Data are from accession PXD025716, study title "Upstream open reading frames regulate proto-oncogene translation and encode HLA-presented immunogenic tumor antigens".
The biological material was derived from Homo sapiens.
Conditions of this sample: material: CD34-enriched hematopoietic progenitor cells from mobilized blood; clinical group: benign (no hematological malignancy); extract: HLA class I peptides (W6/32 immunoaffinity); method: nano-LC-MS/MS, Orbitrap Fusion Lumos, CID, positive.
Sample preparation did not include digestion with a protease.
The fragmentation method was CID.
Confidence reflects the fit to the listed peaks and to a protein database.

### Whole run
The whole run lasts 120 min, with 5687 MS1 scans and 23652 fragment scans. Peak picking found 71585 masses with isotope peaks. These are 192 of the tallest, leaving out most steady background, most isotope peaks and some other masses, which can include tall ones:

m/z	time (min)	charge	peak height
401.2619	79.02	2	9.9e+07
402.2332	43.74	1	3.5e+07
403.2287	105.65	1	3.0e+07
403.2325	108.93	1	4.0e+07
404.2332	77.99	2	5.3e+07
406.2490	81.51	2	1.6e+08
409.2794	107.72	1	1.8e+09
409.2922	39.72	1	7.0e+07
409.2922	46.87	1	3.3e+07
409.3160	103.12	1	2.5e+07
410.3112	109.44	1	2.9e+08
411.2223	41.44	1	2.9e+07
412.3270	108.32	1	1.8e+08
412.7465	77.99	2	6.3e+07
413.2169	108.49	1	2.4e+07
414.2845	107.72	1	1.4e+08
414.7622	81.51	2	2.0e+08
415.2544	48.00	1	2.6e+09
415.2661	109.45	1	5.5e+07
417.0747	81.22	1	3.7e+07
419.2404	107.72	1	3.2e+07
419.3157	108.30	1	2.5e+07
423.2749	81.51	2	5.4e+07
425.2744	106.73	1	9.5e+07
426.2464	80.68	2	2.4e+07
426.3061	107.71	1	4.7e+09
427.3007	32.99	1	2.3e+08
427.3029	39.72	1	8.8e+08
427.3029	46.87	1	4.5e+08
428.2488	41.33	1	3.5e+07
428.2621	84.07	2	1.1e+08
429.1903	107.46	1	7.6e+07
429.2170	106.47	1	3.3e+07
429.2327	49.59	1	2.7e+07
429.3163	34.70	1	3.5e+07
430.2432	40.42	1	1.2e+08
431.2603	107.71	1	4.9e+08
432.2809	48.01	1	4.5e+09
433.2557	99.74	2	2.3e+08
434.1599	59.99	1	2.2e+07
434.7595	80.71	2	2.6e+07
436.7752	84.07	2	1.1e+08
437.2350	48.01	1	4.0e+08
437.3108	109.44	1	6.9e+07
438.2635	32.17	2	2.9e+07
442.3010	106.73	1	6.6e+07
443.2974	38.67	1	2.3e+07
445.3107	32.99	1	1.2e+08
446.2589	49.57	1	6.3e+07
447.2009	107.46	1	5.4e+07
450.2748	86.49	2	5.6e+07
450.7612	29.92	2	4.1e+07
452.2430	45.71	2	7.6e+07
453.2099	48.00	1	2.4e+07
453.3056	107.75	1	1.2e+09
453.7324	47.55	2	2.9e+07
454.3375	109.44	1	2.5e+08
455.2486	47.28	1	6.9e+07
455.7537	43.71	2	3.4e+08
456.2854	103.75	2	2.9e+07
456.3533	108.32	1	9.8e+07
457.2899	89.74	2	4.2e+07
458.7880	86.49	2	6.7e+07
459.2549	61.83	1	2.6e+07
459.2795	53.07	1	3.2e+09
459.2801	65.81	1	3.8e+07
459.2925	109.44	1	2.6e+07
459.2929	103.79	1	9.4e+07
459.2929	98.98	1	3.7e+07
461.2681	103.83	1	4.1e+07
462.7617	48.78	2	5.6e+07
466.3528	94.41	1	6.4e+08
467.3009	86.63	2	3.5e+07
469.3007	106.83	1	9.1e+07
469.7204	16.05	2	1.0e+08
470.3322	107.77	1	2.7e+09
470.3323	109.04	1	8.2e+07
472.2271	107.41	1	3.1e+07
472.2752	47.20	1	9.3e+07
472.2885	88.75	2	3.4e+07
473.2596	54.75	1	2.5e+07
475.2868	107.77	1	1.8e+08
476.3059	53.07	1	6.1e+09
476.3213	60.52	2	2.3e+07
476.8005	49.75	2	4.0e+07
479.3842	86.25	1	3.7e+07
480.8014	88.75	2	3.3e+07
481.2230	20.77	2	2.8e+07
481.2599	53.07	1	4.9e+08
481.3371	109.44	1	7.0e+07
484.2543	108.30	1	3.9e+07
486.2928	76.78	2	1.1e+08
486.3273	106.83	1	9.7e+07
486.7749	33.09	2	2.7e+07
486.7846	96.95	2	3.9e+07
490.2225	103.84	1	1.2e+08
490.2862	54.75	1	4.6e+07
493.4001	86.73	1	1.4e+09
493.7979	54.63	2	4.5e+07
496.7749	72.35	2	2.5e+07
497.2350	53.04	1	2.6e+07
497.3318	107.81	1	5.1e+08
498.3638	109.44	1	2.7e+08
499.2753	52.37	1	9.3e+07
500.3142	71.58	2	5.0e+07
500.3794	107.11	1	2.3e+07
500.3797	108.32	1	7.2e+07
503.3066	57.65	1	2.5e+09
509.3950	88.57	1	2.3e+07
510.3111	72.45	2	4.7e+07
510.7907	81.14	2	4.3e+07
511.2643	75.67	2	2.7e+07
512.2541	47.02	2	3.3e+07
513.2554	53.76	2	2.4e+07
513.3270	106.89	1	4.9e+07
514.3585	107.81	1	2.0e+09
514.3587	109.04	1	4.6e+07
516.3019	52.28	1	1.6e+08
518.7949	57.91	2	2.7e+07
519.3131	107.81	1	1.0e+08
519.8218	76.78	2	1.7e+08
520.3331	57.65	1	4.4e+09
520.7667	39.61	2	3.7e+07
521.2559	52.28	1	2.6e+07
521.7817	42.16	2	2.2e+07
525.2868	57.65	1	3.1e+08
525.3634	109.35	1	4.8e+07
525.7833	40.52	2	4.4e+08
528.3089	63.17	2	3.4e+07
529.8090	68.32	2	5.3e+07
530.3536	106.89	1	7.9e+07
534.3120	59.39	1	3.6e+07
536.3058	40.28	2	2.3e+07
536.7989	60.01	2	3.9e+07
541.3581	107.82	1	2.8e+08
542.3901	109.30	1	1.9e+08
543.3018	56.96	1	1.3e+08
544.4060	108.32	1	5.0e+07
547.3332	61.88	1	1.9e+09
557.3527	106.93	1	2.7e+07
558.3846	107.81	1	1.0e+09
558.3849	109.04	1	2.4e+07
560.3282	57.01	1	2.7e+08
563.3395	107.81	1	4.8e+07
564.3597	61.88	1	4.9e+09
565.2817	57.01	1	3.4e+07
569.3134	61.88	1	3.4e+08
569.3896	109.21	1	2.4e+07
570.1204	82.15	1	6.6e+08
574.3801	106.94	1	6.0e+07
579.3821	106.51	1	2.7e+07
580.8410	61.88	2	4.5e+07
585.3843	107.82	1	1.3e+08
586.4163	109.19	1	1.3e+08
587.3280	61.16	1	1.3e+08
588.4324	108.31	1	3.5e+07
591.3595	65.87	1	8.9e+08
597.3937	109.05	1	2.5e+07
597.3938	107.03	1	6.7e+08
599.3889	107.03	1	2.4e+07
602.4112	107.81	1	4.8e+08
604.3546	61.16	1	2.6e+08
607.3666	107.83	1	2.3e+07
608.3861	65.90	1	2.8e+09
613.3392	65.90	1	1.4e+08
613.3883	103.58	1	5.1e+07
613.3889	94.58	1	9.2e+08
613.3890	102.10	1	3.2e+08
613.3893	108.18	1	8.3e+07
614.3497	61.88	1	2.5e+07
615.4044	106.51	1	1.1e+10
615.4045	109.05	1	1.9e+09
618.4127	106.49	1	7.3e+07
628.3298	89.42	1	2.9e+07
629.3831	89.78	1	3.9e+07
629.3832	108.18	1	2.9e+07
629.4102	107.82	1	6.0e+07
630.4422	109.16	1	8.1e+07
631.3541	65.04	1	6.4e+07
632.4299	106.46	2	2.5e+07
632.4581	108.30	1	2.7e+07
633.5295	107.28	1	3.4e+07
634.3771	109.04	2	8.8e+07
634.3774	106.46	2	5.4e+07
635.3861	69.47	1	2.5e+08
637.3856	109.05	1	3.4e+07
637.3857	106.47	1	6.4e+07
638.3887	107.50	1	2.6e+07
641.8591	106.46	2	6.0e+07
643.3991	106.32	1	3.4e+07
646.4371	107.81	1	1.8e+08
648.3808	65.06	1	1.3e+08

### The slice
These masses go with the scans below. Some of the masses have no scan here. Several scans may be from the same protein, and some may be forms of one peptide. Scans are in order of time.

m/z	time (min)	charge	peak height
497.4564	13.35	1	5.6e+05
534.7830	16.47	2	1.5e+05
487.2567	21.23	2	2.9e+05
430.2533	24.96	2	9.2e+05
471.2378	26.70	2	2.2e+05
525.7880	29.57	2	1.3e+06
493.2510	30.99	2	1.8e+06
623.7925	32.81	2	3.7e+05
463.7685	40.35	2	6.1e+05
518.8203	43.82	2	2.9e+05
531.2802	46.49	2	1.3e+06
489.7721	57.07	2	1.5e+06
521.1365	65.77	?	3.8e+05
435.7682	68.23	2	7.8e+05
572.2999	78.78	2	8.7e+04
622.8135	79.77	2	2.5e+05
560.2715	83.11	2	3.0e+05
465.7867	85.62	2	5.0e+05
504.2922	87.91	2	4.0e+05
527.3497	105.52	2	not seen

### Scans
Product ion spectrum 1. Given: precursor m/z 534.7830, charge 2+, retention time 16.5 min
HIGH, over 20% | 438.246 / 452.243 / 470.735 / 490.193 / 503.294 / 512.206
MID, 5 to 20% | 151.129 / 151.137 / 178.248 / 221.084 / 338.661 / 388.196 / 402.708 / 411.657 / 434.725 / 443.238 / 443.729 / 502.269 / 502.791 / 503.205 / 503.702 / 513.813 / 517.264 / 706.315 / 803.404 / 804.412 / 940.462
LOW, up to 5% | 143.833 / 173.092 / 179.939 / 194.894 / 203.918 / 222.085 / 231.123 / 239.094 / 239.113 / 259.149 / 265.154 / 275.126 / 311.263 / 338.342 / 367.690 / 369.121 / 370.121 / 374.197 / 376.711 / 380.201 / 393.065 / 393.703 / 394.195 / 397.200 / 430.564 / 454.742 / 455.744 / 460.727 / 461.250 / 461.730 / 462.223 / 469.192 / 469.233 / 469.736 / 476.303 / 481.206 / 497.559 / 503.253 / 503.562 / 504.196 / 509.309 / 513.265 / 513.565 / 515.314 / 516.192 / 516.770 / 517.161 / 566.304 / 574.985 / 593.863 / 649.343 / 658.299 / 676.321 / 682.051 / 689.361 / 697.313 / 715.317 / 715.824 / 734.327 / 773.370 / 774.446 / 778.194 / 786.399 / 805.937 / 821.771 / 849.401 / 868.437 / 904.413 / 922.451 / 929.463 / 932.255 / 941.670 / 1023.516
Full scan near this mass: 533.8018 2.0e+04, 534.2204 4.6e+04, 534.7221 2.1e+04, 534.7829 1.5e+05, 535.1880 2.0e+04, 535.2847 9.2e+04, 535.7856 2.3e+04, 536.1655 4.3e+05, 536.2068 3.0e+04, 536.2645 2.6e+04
Possible sequences:
  KHNSVTHVF (confident, 99%)
Marked peaks: 239.11 is internal TH | 265.15 is y2 | 380.20 is b3 | 393.70 is b7-H2O²⁺ | 394.20 is b7-NH3²⁺ | 402.71 is b7²⁺ | 443.24 is b8-H2O²⁺ | 443.73 is b8-NH3²⁺ | 452.24 is b8²⁺ | 461.73 is y8-H2O²⁺ | 462.22 is y8-NH3²⁺ | 470.74 is y8²⁺ | 566.30 is b5 | 649.34 is b6-H2O | 689.36 is y6 | 786.40 is b7-H2O | 803.40 is y7 | 804.41 is b7 | 922.45 is y8-H2O | 940.46 is y8

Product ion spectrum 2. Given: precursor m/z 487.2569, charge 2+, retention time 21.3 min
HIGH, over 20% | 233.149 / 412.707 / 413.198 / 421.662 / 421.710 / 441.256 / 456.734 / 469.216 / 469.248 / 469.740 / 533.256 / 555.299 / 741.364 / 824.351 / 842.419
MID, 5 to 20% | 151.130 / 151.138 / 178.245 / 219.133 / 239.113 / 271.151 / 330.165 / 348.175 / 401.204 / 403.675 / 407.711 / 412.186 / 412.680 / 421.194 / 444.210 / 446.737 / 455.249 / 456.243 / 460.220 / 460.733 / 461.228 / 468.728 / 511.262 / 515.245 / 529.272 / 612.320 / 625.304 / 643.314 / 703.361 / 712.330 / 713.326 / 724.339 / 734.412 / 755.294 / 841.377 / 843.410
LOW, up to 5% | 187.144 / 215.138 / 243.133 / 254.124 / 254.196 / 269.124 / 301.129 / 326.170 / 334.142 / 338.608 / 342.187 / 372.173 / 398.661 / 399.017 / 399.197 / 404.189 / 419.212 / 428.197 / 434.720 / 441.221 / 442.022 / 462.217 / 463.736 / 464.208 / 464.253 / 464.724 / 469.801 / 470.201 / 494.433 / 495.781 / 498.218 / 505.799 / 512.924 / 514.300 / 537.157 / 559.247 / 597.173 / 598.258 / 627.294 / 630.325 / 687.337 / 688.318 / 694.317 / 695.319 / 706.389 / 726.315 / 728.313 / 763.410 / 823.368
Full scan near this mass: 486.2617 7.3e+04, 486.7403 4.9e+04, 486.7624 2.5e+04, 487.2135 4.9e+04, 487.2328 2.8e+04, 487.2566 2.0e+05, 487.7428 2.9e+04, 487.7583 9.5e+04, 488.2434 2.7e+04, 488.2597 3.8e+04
Possible sequences:
  NRAVNGETL (confident, 99%)
Marked peaks: 215.14 is y2-H2O | 233.15 is y2 | 254.12 is b2-NH3 | 271.15 is b2 | 342.19 is b3 | 401.20 is y4-H2O | 412.71 is b8-H2O²⁺ | 413.20 is b8-NH3²⁺ | 419.21 is y4 | 421.71 is b8²⁺ | 441.26 is b4 | 515.25 is y5-H2O | 533.26 is y5 | 555.30 is b5 | 612.32 is b6 | 703.36 is y7 | 724.34 is b7-NH3 | 741.36 is b7

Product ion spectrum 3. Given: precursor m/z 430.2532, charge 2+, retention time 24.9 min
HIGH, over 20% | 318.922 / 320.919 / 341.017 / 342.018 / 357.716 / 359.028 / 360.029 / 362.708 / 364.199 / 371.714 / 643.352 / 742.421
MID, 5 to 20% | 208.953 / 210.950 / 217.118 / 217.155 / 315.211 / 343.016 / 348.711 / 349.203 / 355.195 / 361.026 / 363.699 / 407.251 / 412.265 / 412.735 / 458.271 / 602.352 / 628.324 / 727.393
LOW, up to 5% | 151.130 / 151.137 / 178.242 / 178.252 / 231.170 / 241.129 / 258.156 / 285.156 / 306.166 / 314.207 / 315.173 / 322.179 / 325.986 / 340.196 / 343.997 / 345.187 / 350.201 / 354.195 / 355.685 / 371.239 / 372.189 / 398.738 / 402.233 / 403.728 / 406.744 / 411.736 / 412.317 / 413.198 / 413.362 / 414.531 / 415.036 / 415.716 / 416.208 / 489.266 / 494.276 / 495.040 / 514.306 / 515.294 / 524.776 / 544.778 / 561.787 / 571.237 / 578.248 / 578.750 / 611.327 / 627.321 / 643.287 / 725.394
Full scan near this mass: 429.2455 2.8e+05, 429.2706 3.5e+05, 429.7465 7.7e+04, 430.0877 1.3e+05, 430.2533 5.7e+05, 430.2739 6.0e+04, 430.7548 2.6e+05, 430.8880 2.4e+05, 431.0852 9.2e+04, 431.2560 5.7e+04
Possible sequences:
  TRISGQVV (confident, 99%)
Marked peaks: 217.16 is y2 | 241.13 is b2-NH3 | 258.16 is b2 | 285.16 is internal GQV | 322.18 is b6²⁺ | 362.71 is b7-H2O²⁺ | 371.24 is b3 | 371.71 is b7²⁺ | 372.19 is internal SGQV | 402.23 is y4 | 458.27 is b4 | 489.27 is y5 | 515.29 is b5 | 602.35 is y6 | 643.35 is b6 | 725.39 is b7-NH3 | 742.42 is b7

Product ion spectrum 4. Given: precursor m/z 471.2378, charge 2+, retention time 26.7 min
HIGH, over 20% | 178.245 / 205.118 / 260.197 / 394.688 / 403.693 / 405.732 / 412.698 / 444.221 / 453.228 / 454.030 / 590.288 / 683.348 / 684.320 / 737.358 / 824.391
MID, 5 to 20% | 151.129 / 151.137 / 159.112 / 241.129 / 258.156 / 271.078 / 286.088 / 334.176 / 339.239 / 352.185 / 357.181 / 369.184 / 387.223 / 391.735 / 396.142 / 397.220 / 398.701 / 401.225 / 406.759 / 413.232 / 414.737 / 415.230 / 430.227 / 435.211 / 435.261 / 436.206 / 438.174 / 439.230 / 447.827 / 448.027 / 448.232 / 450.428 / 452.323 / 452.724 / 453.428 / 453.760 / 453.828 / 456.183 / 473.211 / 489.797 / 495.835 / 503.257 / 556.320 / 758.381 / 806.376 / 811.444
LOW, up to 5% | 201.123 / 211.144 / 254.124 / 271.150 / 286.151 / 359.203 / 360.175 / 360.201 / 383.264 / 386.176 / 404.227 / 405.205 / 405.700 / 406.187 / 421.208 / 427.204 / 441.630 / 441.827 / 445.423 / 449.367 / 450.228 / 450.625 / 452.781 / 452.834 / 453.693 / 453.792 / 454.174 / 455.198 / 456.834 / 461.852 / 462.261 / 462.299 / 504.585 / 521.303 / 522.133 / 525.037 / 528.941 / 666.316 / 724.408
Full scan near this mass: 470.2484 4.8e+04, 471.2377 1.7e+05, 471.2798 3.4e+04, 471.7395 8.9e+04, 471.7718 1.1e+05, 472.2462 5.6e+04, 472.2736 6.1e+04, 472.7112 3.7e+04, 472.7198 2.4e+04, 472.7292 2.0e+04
Possible sequences:
  TRTGSSFSV (confident, 99%)
Marked peaks: 205.12 is y2 | 241.13 is b2-NH3 | 258.16 is b2 | 334.18 is y3-H2O | 352.19 is y3 | 359.20 is b3 | 360.18 is b7-H2O²⁺ | 369.18 is b7²⁺ | 403.69 is b8-H2O²⁺ | 412.70 is b8²⁺ | 421.21 is y4-H2O | 503.26 is b5 | 590.29 is b6 | 684.32 is y7 | 737.36 is b7 | 806.38 is b8-H2O | 824.39 is b8

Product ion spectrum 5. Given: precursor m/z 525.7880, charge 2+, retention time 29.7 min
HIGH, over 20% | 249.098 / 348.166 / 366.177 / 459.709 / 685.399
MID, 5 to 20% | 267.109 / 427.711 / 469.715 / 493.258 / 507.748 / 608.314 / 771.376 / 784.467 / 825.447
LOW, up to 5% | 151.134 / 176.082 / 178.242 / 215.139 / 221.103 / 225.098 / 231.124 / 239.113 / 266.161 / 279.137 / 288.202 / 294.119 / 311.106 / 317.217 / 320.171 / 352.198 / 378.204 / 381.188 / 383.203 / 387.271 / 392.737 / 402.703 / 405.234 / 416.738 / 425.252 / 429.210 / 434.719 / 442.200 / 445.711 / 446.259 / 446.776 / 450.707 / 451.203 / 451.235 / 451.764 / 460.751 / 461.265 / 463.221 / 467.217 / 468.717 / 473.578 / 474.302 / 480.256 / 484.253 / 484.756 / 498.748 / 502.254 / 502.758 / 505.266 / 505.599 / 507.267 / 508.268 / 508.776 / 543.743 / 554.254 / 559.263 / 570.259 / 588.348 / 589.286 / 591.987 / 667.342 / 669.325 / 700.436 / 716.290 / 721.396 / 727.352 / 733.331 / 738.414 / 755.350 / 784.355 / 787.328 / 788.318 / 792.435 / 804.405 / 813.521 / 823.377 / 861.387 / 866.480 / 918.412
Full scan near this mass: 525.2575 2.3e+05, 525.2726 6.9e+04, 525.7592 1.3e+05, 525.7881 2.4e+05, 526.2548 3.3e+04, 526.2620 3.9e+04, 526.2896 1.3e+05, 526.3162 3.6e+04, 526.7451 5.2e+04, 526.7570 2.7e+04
Possible sequences:
  EHVPNSVRL (confident, 99%)
Marked peaks: 239.11 is a2 | 249.10 is b2-H2O | 267.11 is b2 | 288.20 is y2 | 348.17 is b3-H2O | 366.18 is b3 | 387.27 is y3 | 392.74 is y7²⁺ | 451.24 is b8-H2O²⁺ | 461.27 is y8²⁺ | 474.30 is y4 | 559.26 is b5-H2O | 588.35 is y5 | 685.40 is y6 | 784.47 is y7
Probably co-isolated: SHSELIHNL, charge 2, m/z 525.27; its peaks: 225.10 is b2 | 383.20 is y3 | 554.25 is b5 | 667.34 is b6 | 738.41 is y6 | 825.45 is y7

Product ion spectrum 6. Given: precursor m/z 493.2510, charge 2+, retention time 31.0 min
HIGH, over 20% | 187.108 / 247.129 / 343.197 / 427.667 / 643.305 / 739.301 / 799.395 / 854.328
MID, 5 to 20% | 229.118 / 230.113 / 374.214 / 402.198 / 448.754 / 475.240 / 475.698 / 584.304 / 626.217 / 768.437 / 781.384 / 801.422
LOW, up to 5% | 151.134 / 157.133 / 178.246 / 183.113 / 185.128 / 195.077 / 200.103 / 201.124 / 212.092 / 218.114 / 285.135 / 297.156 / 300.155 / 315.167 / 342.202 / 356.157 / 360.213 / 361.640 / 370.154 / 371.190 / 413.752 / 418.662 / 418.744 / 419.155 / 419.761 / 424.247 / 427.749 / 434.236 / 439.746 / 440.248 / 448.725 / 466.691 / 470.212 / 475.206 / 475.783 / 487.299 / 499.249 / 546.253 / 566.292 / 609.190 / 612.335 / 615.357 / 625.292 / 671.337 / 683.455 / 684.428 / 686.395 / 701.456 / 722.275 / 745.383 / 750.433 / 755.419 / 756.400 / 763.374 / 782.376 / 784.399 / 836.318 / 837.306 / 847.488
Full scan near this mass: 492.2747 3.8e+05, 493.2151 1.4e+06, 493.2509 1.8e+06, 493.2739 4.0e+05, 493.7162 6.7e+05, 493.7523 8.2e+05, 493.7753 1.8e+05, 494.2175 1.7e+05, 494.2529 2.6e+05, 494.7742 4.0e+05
Possible sequences:
  TQLPGSSQPA (confident, 99%)
Marked peaks: 187.11 is y2 | 230.11 is b2 | 297.16 is y3-H2O | 315.17 is y3 | 343.20 is b3 | 402.20 is y4 | 440.25 is b4 | 546.25 is y6 | 566.29 is b6-H2O | 584.30 is b6 | 625.29 is y7-H2O | 643.31 is y7 | 671.34 is b7 | 781.38 is b8-H2O | 799.40 is b8
Probably co-isolated: SHDDGNIDL, charge 2, m/z 493.22; its peaks: 247.13 is y2 | 360.21 is y3 | 626.22 is b6 | 739.30 is b7 | 854.33 is b8

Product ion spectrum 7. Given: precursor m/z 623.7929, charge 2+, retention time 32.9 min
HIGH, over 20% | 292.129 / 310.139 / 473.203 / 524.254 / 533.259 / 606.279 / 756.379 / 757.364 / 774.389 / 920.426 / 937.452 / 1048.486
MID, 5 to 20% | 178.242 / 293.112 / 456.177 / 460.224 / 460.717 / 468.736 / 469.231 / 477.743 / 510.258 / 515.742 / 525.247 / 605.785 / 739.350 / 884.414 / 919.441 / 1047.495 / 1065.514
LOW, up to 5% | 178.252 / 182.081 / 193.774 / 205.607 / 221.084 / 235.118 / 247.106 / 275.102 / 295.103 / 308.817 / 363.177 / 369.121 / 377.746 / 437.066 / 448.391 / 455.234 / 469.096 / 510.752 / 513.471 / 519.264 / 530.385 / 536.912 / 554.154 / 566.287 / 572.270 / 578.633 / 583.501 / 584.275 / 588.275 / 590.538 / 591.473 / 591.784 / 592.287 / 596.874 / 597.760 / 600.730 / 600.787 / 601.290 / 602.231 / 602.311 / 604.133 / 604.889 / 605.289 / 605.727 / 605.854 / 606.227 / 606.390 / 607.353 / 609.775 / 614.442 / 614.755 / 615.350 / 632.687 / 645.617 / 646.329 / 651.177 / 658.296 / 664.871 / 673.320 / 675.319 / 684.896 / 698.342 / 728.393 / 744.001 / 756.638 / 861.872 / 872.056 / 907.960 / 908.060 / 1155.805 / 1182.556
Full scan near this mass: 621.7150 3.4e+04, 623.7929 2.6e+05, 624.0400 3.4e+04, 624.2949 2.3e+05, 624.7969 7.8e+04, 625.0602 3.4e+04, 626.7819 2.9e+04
Possible sequences:
  QPHPNTVYQY (fairly confident, 90%)
Marked peaks: 182.08 is y1 | 235.12 is internal PH | 292.13 is y2-H2O | 293.11 is y2-NH3 | 310.14 is y2 | 363.18 is b3 | 456.18 is y3-NH3 | 460.72 is b8-NH3²⁺ | 469.23 is b8²⁺ | 473.20 is y3 | 524.25 is b9-H2O²⁺ | 533.26 is b9²⁺ | 572.27 is y4 | 646.33 is internal PHPNTV | 658.30 is b6-NH3 | 673.32 is y5 | 675.32 is b6 | 756.38 is b7-H2O | 757.36 is b7-NH3 | 774.39 is b7 | 884.41 is y7 | 919.44 is b8-H2O | 920.43 is b8-NH3 | 937.45 is b8 | 1047.50 is b9-H2O | 1048.49 is b9-NH3 | 1065.51 is b9

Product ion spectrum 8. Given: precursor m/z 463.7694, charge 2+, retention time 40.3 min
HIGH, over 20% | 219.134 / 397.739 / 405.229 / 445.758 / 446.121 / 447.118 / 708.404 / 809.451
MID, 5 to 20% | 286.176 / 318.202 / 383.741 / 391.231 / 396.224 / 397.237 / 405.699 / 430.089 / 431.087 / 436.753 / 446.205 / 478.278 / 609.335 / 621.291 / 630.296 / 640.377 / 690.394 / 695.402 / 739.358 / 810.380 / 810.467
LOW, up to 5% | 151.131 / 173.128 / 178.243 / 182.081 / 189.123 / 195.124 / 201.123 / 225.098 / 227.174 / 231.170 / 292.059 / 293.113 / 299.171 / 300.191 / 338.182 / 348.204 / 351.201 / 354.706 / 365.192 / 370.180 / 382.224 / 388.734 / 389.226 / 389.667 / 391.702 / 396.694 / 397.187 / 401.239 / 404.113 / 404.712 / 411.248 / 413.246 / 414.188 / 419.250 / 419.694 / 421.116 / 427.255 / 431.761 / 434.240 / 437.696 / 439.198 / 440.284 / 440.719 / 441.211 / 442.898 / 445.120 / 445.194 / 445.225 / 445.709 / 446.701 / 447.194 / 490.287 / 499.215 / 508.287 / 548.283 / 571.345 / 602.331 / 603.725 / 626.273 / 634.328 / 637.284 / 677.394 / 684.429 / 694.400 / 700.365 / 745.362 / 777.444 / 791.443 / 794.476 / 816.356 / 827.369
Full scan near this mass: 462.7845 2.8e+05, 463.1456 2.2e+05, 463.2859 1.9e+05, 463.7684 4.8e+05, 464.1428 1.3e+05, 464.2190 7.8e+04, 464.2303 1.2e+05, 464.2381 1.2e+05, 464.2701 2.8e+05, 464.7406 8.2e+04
Possible sequences:
  SHLVATVTV (confident, 99%)
Marked peaks: 201.12 is y2-H2O | 219.13 is y2 | 225.10 is b2 | 300.19 is y3-H2O | 318.20 is y3 | 338.18 is b3 | 354.71 is b7²⁺ | 396.22 is b8-H2O²⁺ | 401.24 is y4-H2O | 405.23 is b8²⁺ | 411.25 is y8-H2O²⁺ | 419.25 is y4 | 490.29 is y5 | 508.29 is b5 | 571.35 is y6-H2O | 609.34 is b6 | 684.43 is y7-H2O | 690.39 is b7-H2O | 708.40 is b7 | 791.44 is b8-H2O | 809.45 is b8

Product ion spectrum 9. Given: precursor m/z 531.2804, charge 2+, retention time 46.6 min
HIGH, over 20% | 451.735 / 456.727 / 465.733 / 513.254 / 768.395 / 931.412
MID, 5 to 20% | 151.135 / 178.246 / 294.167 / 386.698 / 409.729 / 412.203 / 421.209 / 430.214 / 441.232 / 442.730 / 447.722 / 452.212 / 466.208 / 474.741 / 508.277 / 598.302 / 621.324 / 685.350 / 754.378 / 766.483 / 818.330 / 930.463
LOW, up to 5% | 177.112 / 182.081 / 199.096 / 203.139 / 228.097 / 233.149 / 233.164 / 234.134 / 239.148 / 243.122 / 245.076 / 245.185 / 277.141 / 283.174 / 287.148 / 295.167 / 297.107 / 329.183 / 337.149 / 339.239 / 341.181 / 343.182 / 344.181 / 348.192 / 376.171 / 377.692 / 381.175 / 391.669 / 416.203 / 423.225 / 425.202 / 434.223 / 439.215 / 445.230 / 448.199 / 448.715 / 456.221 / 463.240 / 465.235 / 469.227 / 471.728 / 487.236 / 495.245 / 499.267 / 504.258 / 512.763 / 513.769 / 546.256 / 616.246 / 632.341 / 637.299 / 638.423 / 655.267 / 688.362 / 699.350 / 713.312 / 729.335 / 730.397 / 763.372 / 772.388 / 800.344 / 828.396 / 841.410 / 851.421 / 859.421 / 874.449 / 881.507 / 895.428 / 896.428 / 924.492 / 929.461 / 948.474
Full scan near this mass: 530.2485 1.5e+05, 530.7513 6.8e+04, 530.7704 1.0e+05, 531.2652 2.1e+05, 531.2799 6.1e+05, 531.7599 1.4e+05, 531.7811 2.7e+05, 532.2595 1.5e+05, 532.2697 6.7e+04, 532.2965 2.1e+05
Possible sequences:
  HRFPFSSAL (confident, 99%)
Marked peaks: 203.14 is y2 | 277.14 is b2-NH3 | 294.17 is b2 | 343.18 is b5²⁺ | 377.69 is b6-H2O²⁺ | 386.70 is b6²⁺ | 421.21 is b7-H2O²⁺ | 423.23 is b3-H2O | 430.21 is b7²⁺ | 441.23 is b3 | 456.73 is b8-H2O²⁺ | 465.73 is b8²⁺ | 621.32 is y6 | 685.35 is b5 | 754.38 is b6-H2O | 768.40 is y7 | 772.39 is b6 | 841.41 is b7-H2O | 859.42 is b7 | 924.49 is y8 | 930.46 is b8

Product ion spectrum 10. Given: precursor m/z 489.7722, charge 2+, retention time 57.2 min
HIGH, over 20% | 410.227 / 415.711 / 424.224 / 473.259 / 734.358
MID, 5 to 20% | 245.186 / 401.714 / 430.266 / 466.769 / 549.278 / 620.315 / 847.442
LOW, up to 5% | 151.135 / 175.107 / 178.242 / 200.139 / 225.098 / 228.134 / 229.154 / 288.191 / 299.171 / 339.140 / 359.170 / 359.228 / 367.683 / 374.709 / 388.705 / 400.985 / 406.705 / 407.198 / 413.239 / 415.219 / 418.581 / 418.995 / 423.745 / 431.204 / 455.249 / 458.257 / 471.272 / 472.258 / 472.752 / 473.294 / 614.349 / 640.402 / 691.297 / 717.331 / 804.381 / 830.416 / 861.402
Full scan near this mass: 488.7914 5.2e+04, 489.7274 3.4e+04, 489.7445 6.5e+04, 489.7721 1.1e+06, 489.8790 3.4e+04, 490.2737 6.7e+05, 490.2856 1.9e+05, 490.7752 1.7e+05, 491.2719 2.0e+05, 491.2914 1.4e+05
Possible sequences:
  SHNPLANIL (confident, 99%)
Marked peaks: 200.14 is internal NI-CO | 225.10 is b2 | 228.13 is internal NI | 245.19 is y2 | 299.17 is internal LAN | 339.14 is b3 | 359.17 is b7-NH3²⁺ | 359.23 is y3 | 367.68 is b7²⁺ | 413.24 is y4-NH3 | 415.22 is b8-H2O²⁺ | 415.71 is b8-NH3²⁺ | 424.22 is b8²⁺ | 430.27 is y4 | 549.28 is b5 | 620.32 is b6 | 640.40 is y6 | 717.33 is b7-NH3 | 734.36 is b7 | 830.42 is b8-NH3 | 847.44 is b8

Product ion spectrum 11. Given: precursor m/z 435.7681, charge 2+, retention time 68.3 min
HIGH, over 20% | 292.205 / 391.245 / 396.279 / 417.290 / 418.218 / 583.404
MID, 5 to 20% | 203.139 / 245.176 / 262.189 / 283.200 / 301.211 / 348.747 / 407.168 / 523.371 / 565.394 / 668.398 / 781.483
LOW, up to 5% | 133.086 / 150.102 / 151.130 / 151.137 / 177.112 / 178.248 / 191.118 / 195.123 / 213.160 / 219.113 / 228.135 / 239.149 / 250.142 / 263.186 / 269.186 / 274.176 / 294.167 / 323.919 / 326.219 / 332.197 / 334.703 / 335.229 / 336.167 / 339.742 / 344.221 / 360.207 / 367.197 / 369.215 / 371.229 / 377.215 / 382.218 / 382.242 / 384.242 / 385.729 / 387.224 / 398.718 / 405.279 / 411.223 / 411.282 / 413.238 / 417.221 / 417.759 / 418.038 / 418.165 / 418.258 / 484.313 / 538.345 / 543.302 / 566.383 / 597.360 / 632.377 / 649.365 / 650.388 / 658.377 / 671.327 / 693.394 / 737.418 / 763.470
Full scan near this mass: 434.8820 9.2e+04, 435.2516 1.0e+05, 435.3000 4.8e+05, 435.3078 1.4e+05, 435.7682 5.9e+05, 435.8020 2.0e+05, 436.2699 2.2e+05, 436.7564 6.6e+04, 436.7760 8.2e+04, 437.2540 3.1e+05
Possible sequences:
  VLSSPLALA (fairly confident, 90%)
Marked peaks: 203.14 is y2 | 213.16 is b2 | 274.18 is y3 | 369.22 is b4-H2O | 387.22 is b4 | 484.31 is y5 | 597.36 is b6 | 650.39 is b7-H2O | 658.38 is y7 | 668.40 is b7 | 763.47 is b8-H2O | 781.48 is b8

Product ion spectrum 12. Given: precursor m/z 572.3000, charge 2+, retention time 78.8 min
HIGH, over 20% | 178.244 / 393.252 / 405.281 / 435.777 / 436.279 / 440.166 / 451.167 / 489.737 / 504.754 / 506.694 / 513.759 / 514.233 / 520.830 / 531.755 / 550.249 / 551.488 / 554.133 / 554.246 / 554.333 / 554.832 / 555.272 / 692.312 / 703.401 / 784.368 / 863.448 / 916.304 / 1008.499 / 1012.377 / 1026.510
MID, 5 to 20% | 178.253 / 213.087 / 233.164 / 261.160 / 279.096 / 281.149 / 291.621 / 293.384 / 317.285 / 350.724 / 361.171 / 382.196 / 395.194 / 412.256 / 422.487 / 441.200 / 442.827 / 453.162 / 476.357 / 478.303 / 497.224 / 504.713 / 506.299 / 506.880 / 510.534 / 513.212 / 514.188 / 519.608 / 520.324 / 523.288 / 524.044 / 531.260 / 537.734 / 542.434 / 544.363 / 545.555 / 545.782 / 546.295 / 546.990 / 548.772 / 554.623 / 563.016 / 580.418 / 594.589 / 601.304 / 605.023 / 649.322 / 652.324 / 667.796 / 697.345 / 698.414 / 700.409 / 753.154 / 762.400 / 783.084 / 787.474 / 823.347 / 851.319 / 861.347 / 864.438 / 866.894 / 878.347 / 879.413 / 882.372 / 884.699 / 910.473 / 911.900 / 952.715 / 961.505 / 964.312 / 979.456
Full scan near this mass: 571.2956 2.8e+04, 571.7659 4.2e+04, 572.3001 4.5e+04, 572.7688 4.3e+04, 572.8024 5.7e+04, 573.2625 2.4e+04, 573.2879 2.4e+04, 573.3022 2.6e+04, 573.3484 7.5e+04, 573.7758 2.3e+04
Possible sequences:
  FLVSSDLTYV (fairly confident, 90%)
Marked peaks: 233.16 is a2 | 261.16 is b2 | 281.15 is y2 | 382.20 is y3 | 649.32 is b6 | 697.35 is y6 | 762.40 is b7 | 784.37 is y7 | 863.45 is b8 | 1008.50 is b9-H2O | 1026.51 is b9

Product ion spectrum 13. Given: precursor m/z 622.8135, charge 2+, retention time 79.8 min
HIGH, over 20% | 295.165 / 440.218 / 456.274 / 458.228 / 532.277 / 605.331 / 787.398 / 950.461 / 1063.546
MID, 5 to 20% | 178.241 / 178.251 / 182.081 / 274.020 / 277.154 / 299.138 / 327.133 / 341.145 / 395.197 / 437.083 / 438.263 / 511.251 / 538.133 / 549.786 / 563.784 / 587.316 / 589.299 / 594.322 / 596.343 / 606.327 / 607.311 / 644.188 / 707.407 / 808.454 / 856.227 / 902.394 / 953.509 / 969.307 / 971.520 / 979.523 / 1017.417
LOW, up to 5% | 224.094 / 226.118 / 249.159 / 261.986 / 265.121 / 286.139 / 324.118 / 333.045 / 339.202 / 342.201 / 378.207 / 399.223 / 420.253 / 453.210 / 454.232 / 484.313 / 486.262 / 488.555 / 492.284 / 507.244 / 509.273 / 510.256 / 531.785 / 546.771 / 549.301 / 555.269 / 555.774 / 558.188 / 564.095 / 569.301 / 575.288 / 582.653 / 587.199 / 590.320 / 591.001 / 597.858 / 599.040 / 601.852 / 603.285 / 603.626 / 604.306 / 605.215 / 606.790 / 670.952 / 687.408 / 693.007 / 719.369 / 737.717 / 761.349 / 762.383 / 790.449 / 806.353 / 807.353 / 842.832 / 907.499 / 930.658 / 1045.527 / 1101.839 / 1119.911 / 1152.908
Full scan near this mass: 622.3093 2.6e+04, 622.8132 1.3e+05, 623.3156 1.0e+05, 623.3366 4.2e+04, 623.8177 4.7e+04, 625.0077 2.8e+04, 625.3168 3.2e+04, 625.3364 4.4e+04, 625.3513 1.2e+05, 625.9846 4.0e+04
Possible sequences:
  LPQDGLYYLY (confident, 99%)
Marked peaks: 182.08 is y1 | 277.15 is y2-H2O | 286.14 is internal DGL | 295.17 is y2 | 339.20 is b3 | 341.15 is internal PQD | 440.22 is y3-H2O | 454.23 is b4 | 458.23 is y3 | 511.25 is b5 | 603.29 is y4-H2O | 606.33 is b6-H2O | 607.31 is b6-NH3 | 787.40 is b7 | 950.46 is b8 | 1045.53 is b9-H2O | 1063.55 is b9

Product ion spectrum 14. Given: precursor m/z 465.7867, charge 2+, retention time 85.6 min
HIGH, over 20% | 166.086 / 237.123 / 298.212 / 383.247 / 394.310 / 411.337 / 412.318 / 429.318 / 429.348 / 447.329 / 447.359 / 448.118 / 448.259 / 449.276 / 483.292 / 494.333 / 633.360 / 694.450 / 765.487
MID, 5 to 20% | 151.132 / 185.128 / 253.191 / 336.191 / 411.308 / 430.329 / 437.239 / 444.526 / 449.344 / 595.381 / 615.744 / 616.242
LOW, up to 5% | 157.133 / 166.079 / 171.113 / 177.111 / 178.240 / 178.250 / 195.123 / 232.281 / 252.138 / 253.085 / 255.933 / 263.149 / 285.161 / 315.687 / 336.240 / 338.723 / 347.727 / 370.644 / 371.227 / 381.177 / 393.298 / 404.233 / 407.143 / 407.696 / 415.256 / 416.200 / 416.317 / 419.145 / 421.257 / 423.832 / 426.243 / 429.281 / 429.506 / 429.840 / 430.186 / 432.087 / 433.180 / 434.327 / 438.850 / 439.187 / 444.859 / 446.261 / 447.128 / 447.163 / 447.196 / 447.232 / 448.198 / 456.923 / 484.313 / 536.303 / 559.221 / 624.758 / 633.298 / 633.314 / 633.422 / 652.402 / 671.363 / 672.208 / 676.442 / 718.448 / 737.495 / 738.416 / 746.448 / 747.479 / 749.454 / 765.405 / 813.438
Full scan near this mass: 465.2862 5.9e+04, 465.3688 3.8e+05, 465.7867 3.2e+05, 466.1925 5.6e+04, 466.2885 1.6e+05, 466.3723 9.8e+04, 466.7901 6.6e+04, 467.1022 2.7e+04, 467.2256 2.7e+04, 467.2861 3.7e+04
Possible sequences:
  IAIPVTVAF (confident, 99%)
Marked peaks: 157.13 is a2 | 166.09 is y1 | 185.13 is b2 | 237.12 is y2 | 298.21 is b3 | 336.19 is y3 | 371.23 is internal VTVA | 437.24 is y4 | 494.33 is b5 | 536.30 is y5 | 595.38 is b6 | 633.36 is y6 | 676.44 is b7-H2O | 694.45 is b7 | 737.50 is a8 | 746.45 is y7 | 747.48 is b8-H2O | 765.49 is b8

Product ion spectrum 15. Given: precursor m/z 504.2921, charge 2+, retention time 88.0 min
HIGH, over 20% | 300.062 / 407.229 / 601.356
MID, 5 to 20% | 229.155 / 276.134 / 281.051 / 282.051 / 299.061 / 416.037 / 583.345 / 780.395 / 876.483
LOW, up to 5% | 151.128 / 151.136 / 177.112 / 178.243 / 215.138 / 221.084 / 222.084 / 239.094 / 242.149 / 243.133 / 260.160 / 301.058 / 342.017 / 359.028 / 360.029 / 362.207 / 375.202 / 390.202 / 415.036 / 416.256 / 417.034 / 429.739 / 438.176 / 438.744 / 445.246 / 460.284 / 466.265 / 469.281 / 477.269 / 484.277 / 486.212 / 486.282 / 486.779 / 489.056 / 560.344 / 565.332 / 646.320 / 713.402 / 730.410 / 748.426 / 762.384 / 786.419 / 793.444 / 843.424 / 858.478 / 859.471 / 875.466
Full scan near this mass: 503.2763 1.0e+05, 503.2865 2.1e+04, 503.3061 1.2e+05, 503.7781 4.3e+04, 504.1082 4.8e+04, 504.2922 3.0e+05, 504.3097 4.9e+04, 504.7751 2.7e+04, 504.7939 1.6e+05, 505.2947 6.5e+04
Possible sequences:
  TLSSLVFQL (confident, 99%)
Marked peaks: 215.14 is b2 | 242.15 is y2-H2O | 243.13 is y2-NH3 | 260.16 is y2 | 276.13 is internal FQ | 375.20 is internal VFQ | 390.20 is y3-NH3 | 407.23 is y3 | 484.28 is b5-H2O | 583.35 is b6-H2O | 601.36 is b6 | 730.41 is b7-H2O | 748.43 is b7 | 793.44 is y7 | 858.48 is b8-H2O | 876.48 is b8

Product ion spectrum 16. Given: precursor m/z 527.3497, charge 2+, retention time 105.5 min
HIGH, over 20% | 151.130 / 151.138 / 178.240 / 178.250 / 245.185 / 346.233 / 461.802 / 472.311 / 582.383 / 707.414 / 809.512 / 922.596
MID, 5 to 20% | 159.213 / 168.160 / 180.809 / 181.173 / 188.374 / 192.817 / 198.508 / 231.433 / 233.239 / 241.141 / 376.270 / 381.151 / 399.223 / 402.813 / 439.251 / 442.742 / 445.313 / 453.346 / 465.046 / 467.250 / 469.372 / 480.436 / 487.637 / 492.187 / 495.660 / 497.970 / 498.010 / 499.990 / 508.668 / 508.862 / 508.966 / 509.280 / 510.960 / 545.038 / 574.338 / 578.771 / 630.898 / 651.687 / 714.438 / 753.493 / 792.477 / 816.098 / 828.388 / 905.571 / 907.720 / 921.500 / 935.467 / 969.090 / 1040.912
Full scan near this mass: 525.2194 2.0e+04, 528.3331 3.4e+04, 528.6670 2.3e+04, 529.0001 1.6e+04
Possible sequences:
  LLILENILL (confident, 98%)
Marked peaks: 245.19 is y2 | 453.35 is b4 | 472.31 is y4 | 582.38 is b5 | 714.44 is y6 | 809.51 is b7 | 905.57 is b8-NH3 | 922.60 is b8

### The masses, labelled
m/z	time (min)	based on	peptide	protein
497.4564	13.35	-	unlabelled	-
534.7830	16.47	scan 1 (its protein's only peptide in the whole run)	KHNSVTHVF	IGLL1 (rests on one peptide)
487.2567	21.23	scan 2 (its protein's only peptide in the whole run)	NRAVNGETL	CEP170 (rests on one peptide)
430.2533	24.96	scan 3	TRISGQVV	MCM6
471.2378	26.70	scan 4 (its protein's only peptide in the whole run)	TRTGSSFSV	ACOT8 (rests on one peptide)
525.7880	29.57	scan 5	EHVPNSVRL	PRPF6
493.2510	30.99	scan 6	TQLPGSSQPA	SCAMP2
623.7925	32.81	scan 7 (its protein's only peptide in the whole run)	QPHPNTVYQY	STMN3 (rests on one peptide)
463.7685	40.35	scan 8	SHLVATVTV	NUP210
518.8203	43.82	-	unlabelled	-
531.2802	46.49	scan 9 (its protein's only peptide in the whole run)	HRFPFSSAL	ATP13A2 (rests on one peptide)
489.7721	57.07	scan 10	SHNPLANIL	RPRD2
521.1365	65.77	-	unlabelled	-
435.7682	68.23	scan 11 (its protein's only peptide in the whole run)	VLSSPLALA	HLA-DRB4 (or a close relative) (rests on one peptide)
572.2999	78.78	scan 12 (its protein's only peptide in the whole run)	FLVSSDLTYV	SLC35E1 (rests on one peptide)
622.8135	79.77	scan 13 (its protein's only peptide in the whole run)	LPQDGLYYLY	LTB (rests on one peptide)
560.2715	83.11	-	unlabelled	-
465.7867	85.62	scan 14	IAIPVTVAF	NUP210
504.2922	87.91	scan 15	TLSSLVFQL	MTOR
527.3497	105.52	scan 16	LLILENILL	NUP210

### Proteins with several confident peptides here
- Scans 8, 14 and 16: 3 peptides of Nuclear pore membrane glycoprotein 210 (NUP210, Q8TEM1). These scans cover residues 237-245, 491-499 and 1777-1785 of its 1887 residues.